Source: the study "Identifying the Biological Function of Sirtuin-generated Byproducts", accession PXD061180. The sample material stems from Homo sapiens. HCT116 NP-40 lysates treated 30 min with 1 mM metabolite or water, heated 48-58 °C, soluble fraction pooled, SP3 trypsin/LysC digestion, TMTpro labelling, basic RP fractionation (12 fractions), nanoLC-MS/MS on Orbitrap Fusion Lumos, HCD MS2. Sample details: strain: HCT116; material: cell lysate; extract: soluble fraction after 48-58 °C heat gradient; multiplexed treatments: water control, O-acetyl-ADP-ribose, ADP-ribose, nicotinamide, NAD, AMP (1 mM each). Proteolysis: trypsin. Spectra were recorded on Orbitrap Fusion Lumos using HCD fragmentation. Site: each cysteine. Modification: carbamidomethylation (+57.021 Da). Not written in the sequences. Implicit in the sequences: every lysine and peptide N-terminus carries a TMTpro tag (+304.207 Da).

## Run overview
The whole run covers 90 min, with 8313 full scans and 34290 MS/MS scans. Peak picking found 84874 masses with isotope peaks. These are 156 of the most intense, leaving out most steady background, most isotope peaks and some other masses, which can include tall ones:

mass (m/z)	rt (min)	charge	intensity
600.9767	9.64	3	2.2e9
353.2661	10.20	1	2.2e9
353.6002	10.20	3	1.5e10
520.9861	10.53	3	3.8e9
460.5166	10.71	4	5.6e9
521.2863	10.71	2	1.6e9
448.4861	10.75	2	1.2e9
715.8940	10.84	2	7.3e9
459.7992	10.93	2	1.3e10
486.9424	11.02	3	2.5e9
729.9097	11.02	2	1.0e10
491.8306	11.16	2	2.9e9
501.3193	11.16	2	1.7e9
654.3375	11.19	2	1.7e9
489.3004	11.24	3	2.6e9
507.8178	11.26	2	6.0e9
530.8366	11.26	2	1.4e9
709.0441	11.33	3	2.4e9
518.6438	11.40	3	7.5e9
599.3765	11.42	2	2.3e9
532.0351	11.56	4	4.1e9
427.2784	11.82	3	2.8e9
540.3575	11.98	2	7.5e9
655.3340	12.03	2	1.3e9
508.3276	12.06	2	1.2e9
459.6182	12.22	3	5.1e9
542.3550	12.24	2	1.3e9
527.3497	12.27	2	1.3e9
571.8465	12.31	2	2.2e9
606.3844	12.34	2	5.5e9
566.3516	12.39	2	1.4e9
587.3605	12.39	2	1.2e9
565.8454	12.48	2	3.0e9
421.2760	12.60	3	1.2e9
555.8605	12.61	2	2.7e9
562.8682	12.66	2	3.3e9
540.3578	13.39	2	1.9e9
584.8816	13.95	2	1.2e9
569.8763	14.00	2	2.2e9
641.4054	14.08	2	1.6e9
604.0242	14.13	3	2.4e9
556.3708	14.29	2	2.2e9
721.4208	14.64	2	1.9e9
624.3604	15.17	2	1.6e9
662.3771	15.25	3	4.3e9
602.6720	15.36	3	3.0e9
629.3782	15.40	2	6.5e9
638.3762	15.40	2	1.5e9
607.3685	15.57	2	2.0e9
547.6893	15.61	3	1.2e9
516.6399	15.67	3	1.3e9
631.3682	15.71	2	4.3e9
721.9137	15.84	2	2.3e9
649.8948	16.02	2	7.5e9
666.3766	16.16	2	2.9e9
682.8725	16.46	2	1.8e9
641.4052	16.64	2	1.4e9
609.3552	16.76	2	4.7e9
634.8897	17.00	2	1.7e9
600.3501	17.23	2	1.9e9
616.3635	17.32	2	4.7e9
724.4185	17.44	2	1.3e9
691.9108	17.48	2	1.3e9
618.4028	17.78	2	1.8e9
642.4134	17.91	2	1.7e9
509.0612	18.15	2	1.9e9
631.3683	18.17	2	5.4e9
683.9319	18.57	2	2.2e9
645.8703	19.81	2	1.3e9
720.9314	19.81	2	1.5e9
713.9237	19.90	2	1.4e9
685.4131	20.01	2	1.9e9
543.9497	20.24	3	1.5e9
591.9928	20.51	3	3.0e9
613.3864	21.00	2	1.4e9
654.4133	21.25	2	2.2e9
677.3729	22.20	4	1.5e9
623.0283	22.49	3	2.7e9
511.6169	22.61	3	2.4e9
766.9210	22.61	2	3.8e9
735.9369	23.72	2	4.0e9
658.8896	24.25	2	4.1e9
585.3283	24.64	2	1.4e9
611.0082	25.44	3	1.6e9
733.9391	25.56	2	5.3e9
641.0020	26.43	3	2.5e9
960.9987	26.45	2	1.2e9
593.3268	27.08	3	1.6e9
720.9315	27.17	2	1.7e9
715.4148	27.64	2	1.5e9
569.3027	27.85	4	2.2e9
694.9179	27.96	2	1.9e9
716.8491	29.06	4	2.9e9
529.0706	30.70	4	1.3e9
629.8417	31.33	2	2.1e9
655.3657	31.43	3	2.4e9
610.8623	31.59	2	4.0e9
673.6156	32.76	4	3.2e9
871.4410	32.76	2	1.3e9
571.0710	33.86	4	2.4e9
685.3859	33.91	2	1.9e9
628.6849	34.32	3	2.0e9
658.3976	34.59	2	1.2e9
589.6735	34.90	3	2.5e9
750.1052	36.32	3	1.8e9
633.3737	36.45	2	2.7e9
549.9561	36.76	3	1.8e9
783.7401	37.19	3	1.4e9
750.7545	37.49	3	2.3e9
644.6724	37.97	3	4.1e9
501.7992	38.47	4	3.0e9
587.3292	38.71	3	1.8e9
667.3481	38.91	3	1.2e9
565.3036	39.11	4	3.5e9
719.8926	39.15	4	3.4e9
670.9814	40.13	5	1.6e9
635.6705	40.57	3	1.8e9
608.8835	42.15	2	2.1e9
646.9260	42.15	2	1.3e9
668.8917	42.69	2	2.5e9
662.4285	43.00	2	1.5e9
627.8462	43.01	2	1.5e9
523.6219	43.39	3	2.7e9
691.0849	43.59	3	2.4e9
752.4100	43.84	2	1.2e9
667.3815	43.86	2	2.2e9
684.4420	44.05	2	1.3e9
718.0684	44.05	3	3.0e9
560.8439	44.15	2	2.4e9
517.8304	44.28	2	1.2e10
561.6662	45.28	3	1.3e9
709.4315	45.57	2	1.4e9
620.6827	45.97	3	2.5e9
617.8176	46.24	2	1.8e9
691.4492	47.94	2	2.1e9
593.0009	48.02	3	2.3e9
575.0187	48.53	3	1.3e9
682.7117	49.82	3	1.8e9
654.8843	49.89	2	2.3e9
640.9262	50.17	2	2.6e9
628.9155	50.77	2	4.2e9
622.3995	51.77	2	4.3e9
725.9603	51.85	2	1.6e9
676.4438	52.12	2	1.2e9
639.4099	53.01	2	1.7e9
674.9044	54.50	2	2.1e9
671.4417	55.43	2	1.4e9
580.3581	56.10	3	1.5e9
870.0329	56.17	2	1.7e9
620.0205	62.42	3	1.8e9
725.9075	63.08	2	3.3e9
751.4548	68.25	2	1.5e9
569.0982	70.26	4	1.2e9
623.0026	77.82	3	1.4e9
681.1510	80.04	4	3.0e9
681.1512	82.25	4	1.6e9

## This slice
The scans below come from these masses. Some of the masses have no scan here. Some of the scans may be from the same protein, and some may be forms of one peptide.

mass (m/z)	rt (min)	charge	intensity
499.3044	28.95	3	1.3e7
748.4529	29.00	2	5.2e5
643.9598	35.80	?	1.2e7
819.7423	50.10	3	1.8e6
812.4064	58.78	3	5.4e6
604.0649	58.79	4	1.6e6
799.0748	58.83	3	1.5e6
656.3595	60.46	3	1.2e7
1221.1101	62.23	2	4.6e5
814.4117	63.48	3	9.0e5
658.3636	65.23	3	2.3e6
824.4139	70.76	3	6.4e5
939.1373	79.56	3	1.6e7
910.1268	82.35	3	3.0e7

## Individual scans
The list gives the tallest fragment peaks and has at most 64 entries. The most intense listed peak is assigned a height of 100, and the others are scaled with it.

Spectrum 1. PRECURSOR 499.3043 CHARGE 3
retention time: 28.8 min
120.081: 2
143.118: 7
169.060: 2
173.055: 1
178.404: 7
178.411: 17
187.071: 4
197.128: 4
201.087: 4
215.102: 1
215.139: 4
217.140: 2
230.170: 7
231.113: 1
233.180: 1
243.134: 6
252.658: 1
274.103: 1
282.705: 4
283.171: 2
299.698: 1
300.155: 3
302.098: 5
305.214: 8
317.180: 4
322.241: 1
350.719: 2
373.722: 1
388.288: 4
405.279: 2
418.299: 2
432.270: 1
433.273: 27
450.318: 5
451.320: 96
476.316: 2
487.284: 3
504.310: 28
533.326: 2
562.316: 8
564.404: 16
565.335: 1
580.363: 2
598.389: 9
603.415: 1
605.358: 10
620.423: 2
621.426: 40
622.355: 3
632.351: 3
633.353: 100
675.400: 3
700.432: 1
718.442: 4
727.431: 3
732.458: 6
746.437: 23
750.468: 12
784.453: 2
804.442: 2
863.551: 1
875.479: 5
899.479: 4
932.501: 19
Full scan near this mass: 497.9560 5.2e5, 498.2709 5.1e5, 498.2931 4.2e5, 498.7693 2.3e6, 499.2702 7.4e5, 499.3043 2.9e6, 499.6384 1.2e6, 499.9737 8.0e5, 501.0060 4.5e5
Peptide call: QAEIEGLK
Confidence in the match: near certain, 99%
Peaks accounted for:
169.060	internal EG-H2O
187.071	internal EG
201.087	internal AE
215.139	internal EI-CO
243.134	internal EI
282.705	y2^2+
300.155	internal IEG
305.214	cleaved tag
405.279	a1
433.273	b1
451.320	y1
476.316	a2
487.284	b2-NH3
504.310	b2
564.404	y2
603.415	y3-H2O
605.358	a3
621.426	y3
633.353	b3
718.442	a4
732.458	y4-H2O
746.437	b4
750.468	y4
863.551	y5
875.479	b5
932.501	b6

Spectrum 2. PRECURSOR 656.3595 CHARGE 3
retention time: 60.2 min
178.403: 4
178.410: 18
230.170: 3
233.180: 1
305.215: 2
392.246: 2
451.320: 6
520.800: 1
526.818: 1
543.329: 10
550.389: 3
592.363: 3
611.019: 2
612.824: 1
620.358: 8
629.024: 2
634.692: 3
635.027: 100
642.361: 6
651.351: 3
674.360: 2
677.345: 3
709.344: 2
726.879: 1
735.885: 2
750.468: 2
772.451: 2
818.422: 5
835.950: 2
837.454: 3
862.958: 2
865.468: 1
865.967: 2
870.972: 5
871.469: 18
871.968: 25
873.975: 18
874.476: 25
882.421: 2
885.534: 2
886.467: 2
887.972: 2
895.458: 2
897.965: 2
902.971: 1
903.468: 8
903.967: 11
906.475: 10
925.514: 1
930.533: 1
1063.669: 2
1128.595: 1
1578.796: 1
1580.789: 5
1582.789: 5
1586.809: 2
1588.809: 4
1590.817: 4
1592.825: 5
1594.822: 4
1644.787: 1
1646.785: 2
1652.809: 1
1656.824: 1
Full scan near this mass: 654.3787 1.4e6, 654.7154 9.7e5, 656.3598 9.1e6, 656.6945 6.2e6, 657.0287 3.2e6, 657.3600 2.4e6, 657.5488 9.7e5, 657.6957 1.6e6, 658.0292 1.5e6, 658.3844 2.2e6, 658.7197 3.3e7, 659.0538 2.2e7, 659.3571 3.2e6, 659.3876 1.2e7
Peptide call: SLDM[+15.9949]DSIIAEVK with a sodium ion in place of a proton (+21.982 Da); the site is not settled
Confidence in the match: toss-up, 40%
Peaks accounted for:
305.215	cleaved tag
392.246	b1
451.320	y1
543.329	y7^2+
550.389	y2
592.363	a3
620.358	b3
635.027	prec-CH4SO^3+
642.361	y9-CH4SO^2+
674.360	y9^2+
772.451	y4
818.422	b5-CH4SO
882.421	b5
885.534	y5

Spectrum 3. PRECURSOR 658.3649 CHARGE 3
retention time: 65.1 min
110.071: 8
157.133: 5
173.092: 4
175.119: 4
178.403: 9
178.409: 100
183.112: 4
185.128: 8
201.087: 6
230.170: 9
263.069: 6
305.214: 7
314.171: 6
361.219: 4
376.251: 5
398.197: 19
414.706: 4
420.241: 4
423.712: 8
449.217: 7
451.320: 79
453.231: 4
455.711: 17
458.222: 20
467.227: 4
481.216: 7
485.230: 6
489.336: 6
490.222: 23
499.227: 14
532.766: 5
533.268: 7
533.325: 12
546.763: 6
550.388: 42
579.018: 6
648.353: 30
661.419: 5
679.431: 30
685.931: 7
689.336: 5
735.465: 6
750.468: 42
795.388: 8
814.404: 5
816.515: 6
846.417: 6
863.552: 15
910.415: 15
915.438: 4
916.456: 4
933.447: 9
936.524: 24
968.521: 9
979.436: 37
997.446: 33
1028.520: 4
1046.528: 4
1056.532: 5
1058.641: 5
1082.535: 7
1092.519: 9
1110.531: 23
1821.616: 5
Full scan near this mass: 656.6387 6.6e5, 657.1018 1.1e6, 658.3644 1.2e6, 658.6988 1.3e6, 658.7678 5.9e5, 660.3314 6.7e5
Peptide call: S[+27.9949]LDM[+15.9949]DSIIAEVK
Confidence in the match: very likely, 90%
Peaks accounted for:
157.133	internal IA-CO
173.092	internal AE-CO
185.128	internal IA
201.087	internal AE
263.069	internal DM[+15.9949]
305.214	cleaved tag
314.171	internal IAE
420.241	b1
451.320	y1
533.325	b2
550.388	y2
648.353	b3
661.419	y3-H2O
679.431	y3
750.468	y4
795.388	b4
846.417	b5-CH4SO
863.552	y5
910.415	b5
933.447	b6-CH4SO
979.436	b6-H2O
997.446	b6
1046.528	b7-CH4SO
1082.535	a7
1092.519	b7-H2O
1110.531	b7

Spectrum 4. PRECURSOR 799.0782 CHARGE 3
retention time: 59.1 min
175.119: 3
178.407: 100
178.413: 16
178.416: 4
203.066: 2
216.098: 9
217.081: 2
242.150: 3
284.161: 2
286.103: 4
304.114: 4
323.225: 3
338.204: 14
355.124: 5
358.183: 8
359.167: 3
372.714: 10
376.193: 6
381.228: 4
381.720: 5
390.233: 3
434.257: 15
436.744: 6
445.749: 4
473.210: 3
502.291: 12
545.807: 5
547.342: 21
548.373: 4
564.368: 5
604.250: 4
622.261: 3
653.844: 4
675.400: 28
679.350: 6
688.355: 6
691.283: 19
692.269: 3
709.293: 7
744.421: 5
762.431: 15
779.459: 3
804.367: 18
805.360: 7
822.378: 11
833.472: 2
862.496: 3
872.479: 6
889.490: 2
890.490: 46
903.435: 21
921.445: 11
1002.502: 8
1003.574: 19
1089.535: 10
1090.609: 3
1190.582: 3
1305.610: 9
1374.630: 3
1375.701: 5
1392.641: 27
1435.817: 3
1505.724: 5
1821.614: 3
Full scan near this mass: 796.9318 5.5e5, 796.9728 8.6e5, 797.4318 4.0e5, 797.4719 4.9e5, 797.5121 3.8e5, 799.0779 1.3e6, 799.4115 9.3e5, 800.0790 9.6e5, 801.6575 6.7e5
Peptide call: ELQSQISDTS[-18.0106]VVLSMDNSR
Confidence in the match: toss-up, 45%
Runners-up: ELQSQISDTSVVLSMD[-18.0106]NSR (long shot, 25%); ELQSQISDTSVVLS[-18.0106]MDNSR (long shot, 10%)
Peaks accounted for, assuming the first:
175.119	y1
203.066	internal SD
216.098	internal QS
217.081	internal DT
242.150	internal LQ
286.103	internal DTS[-18.0106]
304.114	internal SDT
358.183	y3-H2O
359.167	y3-NH3
376.193	y3
434.257	b1
473.210	y4-H2O
547.342	b2
604.250	y5-H2O
622.261	y5
675.400	b3
691.283	y6-H2O
692.269	y6-NH3
709.293	y6
744.421	b4-H2O
762.431	b4
804.367	y7-H2O
822.378	y7
862.496	a5
872.479	b5-H2O
890.490	b5
903.435	y8-H2O
921.445	y8
1002.502	y9-H2O
1003.574	b6
1089.535	y10
1090.609	b7
1190.582	y11
1305.610	y12
1374.630	y13-H2O
1375.701	b10
1392.641	y13
1505.724	y14

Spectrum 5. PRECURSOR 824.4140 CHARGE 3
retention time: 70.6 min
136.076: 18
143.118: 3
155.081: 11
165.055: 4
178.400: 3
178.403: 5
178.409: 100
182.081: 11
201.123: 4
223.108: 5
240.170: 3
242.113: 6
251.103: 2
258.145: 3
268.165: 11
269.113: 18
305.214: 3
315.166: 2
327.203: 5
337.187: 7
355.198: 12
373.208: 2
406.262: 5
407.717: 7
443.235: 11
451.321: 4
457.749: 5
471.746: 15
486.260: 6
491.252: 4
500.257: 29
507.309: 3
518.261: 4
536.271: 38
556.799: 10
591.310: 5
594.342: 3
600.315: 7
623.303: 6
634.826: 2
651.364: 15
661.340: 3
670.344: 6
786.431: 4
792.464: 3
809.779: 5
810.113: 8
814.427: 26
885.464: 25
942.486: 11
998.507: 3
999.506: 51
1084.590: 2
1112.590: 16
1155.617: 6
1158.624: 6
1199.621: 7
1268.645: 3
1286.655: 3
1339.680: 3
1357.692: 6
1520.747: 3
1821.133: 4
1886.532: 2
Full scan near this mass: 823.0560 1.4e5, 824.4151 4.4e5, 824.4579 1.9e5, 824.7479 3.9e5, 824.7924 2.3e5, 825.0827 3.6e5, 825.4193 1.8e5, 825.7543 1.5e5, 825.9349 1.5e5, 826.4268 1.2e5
Peptide call: TTSGYAGGLSSAYGGLTSPGLSY
Confidence in the match: near certain, 99%
Peaks accounted for:
136.076	immonium Y
155.081	internal PG
182.081	y1
201.123	internal LS
242.113	internal SPG
251.103	y2-H2O
258.145	internal GLS
268.165	internal PGL
269.113	y2
305.214	cleaved tag
315.166	internal GGLS
355.198	internal SPGL
406.262	b1
507.309	b2
518.261	y5-H2O
536.271	y5
594.342	b3
623.303	y6
651.364	b4
786.431	a5
814.427	b5
885.464	b6
942.486	b7
999.506	b8
1084.590	a9
1112.590	b9
1199.621	b10
1268.645	b11-H2O
1286.655	b11
1339.680	b12-H2O
1357.692	b12
1520.747	b13

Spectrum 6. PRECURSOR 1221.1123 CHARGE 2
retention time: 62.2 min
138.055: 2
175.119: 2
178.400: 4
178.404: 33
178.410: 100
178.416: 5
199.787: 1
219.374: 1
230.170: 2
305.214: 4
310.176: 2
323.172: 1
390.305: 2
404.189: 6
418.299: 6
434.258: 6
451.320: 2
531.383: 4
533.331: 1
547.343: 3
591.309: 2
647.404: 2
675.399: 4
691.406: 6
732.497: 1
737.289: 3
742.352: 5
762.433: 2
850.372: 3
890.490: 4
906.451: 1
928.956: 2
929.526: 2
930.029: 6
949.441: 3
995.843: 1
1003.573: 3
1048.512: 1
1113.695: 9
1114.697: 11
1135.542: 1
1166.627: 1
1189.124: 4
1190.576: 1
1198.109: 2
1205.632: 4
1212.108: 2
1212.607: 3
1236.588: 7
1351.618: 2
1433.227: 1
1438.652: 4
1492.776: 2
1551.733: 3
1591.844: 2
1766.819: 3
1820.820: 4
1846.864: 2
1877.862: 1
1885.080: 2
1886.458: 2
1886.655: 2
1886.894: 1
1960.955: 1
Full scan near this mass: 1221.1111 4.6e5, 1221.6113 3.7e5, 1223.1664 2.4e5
Peptide call: ELQSQISDTSVVLSMDNS[+27.9949]R
Confidence in the match: very likely, 85%
Peaks accounted for:
175.119	y1
305.214	cleaved tag
404.189	y3
434.258	b1
547.343	b2
647.404	a3
675.399	b3
737.289	y6
762.433	b4
850.372	y7
890.490	b5
949.441	y8
1003.573	b6
1048.512	y9
1135.542	y10
1205.632	b8
1212.108	prec-H2O^2+
1212.607	prec-NH3^2+
1236.588	y11
1351.618	y12
1438.652	y13
1492.776	b11
1551.733	y14
1591.844	b12
1766.819	y16
1877.862	y17-NH3

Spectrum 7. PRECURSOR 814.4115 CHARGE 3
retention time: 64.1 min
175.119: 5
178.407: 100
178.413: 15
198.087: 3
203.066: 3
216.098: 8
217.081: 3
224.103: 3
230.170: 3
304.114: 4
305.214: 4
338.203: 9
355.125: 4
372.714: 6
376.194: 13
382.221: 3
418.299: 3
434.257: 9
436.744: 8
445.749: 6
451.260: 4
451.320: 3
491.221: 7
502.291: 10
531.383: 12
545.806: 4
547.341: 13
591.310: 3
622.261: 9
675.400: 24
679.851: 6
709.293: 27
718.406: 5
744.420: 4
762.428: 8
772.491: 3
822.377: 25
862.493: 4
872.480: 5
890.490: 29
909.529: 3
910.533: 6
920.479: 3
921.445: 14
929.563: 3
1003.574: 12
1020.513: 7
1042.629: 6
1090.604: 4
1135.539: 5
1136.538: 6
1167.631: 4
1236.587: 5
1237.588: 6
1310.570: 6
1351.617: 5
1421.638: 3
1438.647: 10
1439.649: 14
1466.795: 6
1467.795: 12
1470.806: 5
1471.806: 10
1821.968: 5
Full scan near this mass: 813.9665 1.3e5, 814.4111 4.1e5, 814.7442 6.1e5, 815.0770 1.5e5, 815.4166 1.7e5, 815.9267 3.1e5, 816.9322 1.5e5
The same neutral mass as scan 6, in a different charge state, but 2 min later. A modification may sit on another residue here, which would move the fragments between the two sites. Shared peaks include scan 6's b4, b5, b6, y1, y10, y11, y12 and y13.
Peptide call: ELQSQISDTS[+27.9949]VVLSMDNSR
Confidence in the match: very likely, 85%
Peaks accounted for:
175.119	y1
198.087	internal QS-H2O
203.066	internal SD
216.098	internal QS
217.081	internal DT
304.114	internal SDT
305.214	cleaved tag
376.194	y3
434.257	b1
491.221	y4
547.341	b2
622.261	y5
675.400	b3
709.293	y6
744.420	b4-H2O
762.428	b4
822.377	y7
862.493	a5
872.480	b5-H2O
890.490	b5
921.445	y8
1003.574	b6
1020.513	y9
1090.604	b7
1135.539	y10
1136.538	y10 iso1
1236.587	y11
1237.588	y11 iso1
1351.617	y12
1438.647	y13
1439.649	y13 iso1

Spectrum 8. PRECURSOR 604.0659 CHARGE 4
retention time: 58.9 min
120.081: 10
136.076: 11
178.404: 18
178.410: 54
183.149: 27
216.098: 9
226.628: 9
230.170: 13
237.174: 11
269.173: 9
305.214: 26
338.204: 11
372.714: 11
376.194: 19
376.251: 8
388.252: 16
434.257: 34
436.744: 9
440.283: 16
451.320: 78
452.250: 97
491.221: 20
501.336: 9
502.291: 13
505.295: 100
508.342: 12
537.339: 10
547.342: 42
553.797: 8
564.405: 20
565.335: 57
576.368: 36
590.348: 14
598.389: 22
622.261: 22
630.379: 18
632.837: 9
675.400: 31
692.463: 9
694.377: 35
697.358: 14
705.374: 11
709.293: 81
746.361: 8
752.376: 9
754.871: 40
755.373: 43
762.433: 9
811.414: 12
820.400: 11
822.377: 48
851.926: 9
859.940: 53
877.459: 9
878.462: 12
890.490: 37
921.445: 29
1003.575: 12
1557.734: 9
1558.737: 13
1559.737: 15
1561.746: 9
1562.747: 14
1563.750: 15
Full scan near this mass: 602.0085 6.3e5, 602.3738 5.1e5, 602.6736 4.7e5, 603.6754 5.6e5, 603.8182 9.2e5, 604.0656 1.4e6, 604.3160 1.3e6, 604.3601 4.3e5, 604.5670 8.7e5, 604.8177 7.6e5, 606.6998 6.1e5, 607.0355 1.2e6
Compared with scan 6, the neutral mass is about 27.98 Da lighter. Shared peaks include that scan's b1, b2, b3, b4, b5 and b6. Moved by the same mass: that scan's y8 to 921.445.
Peptide call: ELQSQISDTSVVLSMDNSR
Confidence in the match: very likely, 90%
Peaks accounted for:
305.214	cleaved tag
376.194	y3
434.257	b1
491.221	y4
547.342	b2
622.261	y5
675.400	b3
709.293	y6
762.433	b4
822.377	y7
890.490	b5
921.445	y8
1003.575	b6

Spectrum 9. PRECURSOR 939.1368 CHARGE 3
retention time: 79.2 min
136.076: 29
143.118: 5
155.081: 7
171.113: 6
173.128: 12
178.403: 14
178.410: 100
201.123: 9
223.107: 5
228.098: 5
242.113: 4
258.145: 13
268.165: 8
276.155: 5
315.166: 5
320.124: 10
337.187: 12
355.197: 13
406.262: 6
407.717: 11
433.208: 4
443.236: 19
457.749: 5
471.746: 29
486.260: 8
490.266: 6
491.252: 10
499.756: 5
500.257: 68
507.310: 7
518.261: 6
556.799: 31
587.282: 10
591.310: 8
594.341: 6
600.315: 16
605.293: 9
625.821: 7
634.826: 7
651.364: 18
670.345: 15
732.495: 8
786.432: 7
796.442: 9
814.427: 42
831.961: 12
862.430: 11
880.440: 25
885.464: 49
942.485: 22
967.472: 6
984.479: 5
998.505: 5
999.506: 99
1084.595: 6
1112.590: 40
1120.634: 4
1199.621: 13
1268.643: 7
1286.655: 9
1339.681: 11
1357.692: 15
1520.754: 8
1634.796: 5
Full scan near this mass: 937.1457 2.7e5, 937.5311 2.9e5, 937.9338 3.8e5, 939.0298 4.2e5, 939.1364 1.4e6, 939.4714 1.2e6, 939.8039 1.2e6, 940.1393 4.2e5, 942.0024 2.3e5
Relative to scan 5, this peptide measures about 344.17 Da heavier. Recurring here: scan 5's b6, b7, b8, b9, b10, b11, b12 and b13. Moved by the same mass: scan 5's y5 to 880.440 (y9 here), y6 to 967.472 (y10 here).
Peptide call: TTSGYAGGLSSAYGGLTSPGLSYSLGS
Confidence in the match: near certain, 99%
Peaks accounted for:
136.076	immonium Y
143.118	internal GL-CO
155.081	internal PG
171.113	internal GL
173.128	internal LS-CO
201.123	internal LS
242.113	internal SPG
258.145	y3-H2O
268.165	internal PGL
276.155	y3
315.166	internal GGLS
355.197	internal SPGL
406.262	b1
507.310	b2
518.261	internal PGLSY
594.341	b3
605.293	internal PGLSYS
651.364	b4
786.432	a5
814.427	b5
862.430	y9-H2O
880.440	y9
885.464	b6
942.485	b7
967.472	y10
999.506	b8
1084.595	a9
1112.590	b9
1199.621	b10
1268.643	b11-H2O
1286.655	b11
1339.681	b12-H2O
1357.692	b12
1520.754	b13
1634.796	b15

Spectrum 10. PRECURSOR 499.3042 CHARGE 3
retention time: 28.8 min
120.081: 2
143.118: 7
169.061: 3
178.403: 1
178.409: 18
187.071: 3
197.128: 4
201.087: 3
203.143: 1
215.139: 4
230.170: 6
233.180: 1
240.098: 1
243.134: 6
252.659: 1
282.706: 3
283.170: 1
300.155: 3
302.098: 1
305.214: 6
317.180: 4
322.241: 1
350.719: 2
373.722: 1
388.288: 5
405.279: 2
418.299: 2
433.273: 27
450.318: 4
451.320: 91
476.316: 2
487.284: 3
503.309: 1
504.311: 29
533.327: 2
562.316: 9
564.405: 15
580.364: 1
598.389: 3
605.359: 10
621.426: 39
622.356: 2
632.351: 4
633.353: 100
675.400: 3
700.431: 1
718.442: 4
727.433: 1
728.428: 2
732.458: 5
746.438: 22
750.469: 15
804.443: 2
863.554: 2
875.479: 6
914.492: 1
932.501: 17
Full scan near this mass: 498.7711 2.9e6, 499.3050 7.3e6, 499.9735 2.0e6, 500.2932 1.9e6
The same precursor as scan 1 and at about the same time. Recurring here: scan 1's b5, b6, y1, y2, y2^2+, y3, y4 and y5.
Peptide call: QAEIEGLK
Confidence in the match: near certain, 99%
Peaks accounted for:
169.061	internal EG-H2O
187.071	internal EG
201.087	internal AE
215.139	internal EI-CO
243.134	internal EI
282.706	y2^2+
300.155	internal IEG
305.214	cleaved tag
405.279	a1
433.273	b1
451.320	y1
476.316	a2
487.284	b2-NH3
504.311	b2
564.405	y2
605.359	a3
621.426	y3
633.353	b3
718.442	a4
728.428	b4-H2O
732.458	y4-H2O
746.438	b4
750.469	y4
863.554	y5
875.479	b5
914.492	b6-H2O
932.501	b6

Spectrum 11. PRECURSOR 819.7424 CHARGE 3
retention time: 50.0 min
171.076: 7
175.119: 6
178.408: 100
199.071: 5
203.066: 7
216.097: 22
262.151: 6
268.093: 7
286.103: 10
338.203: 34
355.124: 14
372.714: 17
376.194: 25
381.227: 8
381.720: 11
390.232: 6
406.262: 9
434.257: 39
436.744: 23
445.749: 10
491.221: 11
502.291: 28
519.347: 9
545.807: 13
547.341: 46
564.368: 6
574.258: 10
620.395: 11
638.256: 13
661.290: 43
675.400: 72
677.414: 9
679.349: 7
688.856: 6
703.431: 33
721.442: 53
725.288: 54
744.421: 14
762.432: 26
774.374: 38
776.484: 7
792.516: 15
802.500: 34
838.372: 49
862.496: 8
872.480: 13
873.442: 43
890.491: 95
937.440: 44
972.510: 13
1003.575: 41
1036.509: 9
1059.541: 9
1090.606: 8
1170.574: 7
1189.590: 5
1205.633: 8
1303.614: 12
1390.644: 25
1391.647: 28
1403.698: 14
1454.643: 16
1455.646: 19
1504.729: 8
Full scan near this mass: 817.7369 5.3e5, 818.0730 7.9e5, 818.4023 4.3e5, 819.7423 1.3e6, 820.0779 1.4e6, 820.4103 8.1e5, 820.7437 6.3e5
Compared with scan 7, the neutral mass is about 15.99 Da heavier. Recurring here: scan 7's b3, b4, b5, b6, b7, y1, y3 and y4. Shifted by that mass: scan 7's y5 to 638.256, y6 to 725.288, y7 to 838.372, y8 to 937.440, y9 to 1036.509.
Peptide call: ELQSQISDTS[+27.9949]VVLSM[+15.9949]DNSR
Confidence in the match: toss-up, 55%
Runners-up: ELQSQISDT[+27.9949]SVVLSM[+15.9949]DNSR (long shot, 30%)
Peaks accounted for, assuming the first:
175.119	y1
203.066	internal SD
216.097	internal QS
262.151	y2
376.194	y3
406.262	a1
434.257	b1
491.221	y4
519.347	a2
547.341	b2
574.258	y5-CH4SO
638.256	y5
661.290	y6-CH4SO
675.400	b3
725.288	y6
744.421	b4-H2O
762.432	b4
774.374	y7-CH4SO
838.372	y7
862.496	a5
872.480	b5-H2O
873.442	y8-CH4SO
890.491	b5
937.440	y8
972.510	y9-CH4SO
1003.575	b6
1036.509	y9
1090.606	b7
1205.633	b8
1303.614	y12-CH4SO
1390.644	y13-CH4SO
1391.647	y13-CH4SO iso1
1403.698	b10-H2O
1454.643	y13
1455.646	y13 iso1

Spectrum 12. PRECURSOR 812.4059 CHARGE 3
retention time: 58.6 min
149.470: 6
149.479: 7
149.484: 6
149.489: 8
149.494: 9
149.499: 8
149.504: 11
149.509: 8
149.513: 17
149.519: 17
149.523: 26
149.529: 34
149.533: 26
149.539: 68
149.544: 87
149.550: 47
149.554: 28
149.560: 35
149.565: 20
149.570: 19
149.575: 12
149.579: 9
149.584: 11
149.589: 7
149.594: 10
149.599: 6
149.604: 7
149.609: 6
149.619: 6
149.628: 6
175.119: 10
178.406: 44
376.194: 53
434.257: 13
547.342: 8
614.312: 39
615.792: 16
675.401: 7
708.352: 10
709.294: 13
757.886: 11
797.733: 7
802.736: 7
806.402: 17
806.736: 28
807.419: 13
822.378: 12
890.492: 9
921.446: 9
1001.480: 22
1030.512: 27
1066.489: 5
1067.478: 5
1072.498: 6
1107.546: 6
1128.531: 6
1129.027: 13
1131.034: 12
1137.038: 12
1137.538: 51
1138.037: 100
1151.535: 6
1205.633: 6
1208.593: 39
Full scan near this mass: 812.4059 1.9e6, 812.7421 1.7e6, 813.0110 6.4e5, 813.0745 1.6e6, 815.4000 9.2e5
Compared with scan 8, this peptide measures about 21.96 Da heavier. Shared peaks include scan 8's b1, b2, b3, b5, y3, y6, y7 and y8.
Peptide call: ELQSQISDTSVVLSMDNSR + a sodium ion in place of a proton (+21.982 Da) (site open)
Confidence in the match: very likely, 90%
Peaks accounted for:
175.119	y1
376.194	y3
434.257	b1
547.342	b2
675.401	b3
709.294	y6
806.402	prec-H2O^3+
806.736	prec-NH3^3+
822.378	y7
890.492	b5
921.446	y8
1001.480	y18^2+
1107.546	y10
1208.593	y11

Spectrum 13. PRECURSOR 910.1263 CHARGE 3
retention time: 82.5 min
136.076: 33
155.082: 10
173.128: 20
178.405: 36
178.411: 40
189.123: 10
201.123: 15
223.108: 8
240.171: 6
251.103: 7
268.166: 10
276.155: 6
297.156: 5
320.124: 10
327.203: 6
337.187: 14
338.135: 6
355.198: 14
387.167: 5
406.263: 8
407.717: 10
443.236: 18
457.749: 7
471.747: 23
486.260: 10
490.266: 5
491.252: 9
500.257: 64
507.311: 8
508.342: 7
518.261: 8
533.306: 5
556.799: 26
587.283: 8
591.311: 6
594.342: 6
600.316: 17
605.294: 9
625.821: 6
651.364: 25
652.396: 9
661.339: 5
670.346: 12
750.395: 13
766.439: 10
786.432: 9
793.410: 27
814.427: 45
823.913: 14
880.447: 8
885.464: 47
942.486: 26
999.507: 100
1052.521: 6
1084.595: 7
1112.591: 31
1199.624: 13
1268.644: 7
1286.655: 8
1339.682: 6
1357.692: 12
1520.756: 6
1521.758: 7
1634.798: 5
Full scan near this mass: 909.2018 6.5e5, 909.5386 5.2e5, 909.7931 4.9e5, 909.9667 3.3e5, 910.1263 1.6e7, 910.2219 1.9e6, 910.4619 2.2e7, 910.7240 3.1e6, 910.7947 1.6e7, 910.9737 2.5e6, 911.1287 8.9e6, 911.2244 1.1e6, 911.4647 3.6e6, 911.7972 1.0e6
Against scan 9, the neutral mass is about 87.03 Da lighter. Recurring here: that scan's b7, b8, b9, b10, b11, b12, b13 and b15. Moved by the same mass: that scan's y3 to 189.123 (y2 here), y9 to 793.410 (y8 here), y10 to 880.447 (y9 here).
Peptide call: TTSGYAGGLSSAYGGLTSPGLSYSLG
Confidence in the match: near certain, 99%
Peaks accounted for:
136.076	immonium Y
155.082	internal PG
173.128	internal LS-CO
189.123	y2
201.123	internal LS
223.108	internal SY-CO
251.103	internal SY
268.166	internal PGL
276.155	y3
320.124	internal SYS-H2O
338.135	internal SYS
355.198	internal SPGL
406.263	b1
507.311	b2
518.261	internal PGLSY
594.342	b3
605.294	internal PGLSYS
651.364	b4
786.432	a5
793.410	y8
814.427	b5
880.447	y9
885.464	b6
942.486	b7
999.507	b8
1084.595	a9
1112.591	b9
1199.624	b10
1268.644	b11-H2O
1286.655	b11
1339.682	b12-H2O
1357.692	b12
1520.756	b13
1521.758	b13 iso1
1634.798	b15

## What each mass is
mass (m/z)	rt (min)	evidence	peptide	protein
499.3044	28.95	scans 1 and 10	QAEIEGLK	KRT8 (or a close relative)
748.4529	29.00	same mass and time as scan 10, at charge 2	QAEIEGLK	KRT8 (or a close relative)
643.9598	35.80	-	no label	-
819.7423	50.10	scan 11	ELQSQISDTS[+27.9949]VVLSM[+15.9949]DNSR (site uncertain)	KRT8 (or a close relative)
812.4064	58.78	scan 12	ELQSQISDTSVVLSMDNSR with a sodium ion in place of a proton (+21.982 Da) (unlocalised)	KRT8 (or a close relative)
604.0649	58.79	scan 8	ELQSQISDTSVVLSMDNSR	KRT8 (or a close relative)
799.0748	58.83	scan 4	ELQSQISDTS[-18.0106]VVLSMDNSR (only a guess)	KRT8 (or a close relative), if the peptide is right
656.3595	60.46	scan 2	SLDM[+15.9949]DSIIAEVK, carrying a sodium ion in place of a proton (+21.982 Da) at an undetermined site (only a guess)	KRT8 (or a close relative), if the peptide is right
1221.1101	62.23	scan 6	ELQSQISDTSVVLSMDNS[+27.9949]R	KRT8 (or a close relative)
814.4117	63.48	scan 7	ELQSQISDTS[+27.9949]VVLSMDNSR	KRT8 (or a close relative)
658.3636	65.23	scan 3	S[+27.9949]LDM[+15.9949]DSIIAEVK	KRT8 (or a close relative)
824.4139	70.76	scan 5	TTSGYAGGLSSAYGGLTSPGLSY	KRT8 (or a close relative)
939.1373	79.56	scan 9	TTSGYAGGLSSAYGGLTSPGLSYSLGS	KRT8 (or a close relative)
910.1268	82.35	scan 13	TTSGYAGGLSSAYGGLTSPGLSYSLG	KRT8 (or a close relative)

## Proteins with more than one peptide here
- Scans 1, 3, 5, 6, 7, 8, 9, 10, 11, 12 and 13: 6 peptides of Keratin, type II cytoskeletal 8 (KRT8, P05787). These scans cover residues 234-264, 318-325 and 415-441 of its 483 residues. 1 of the peptides could also come from a close relative. Scans 2 and 4 may belong here too.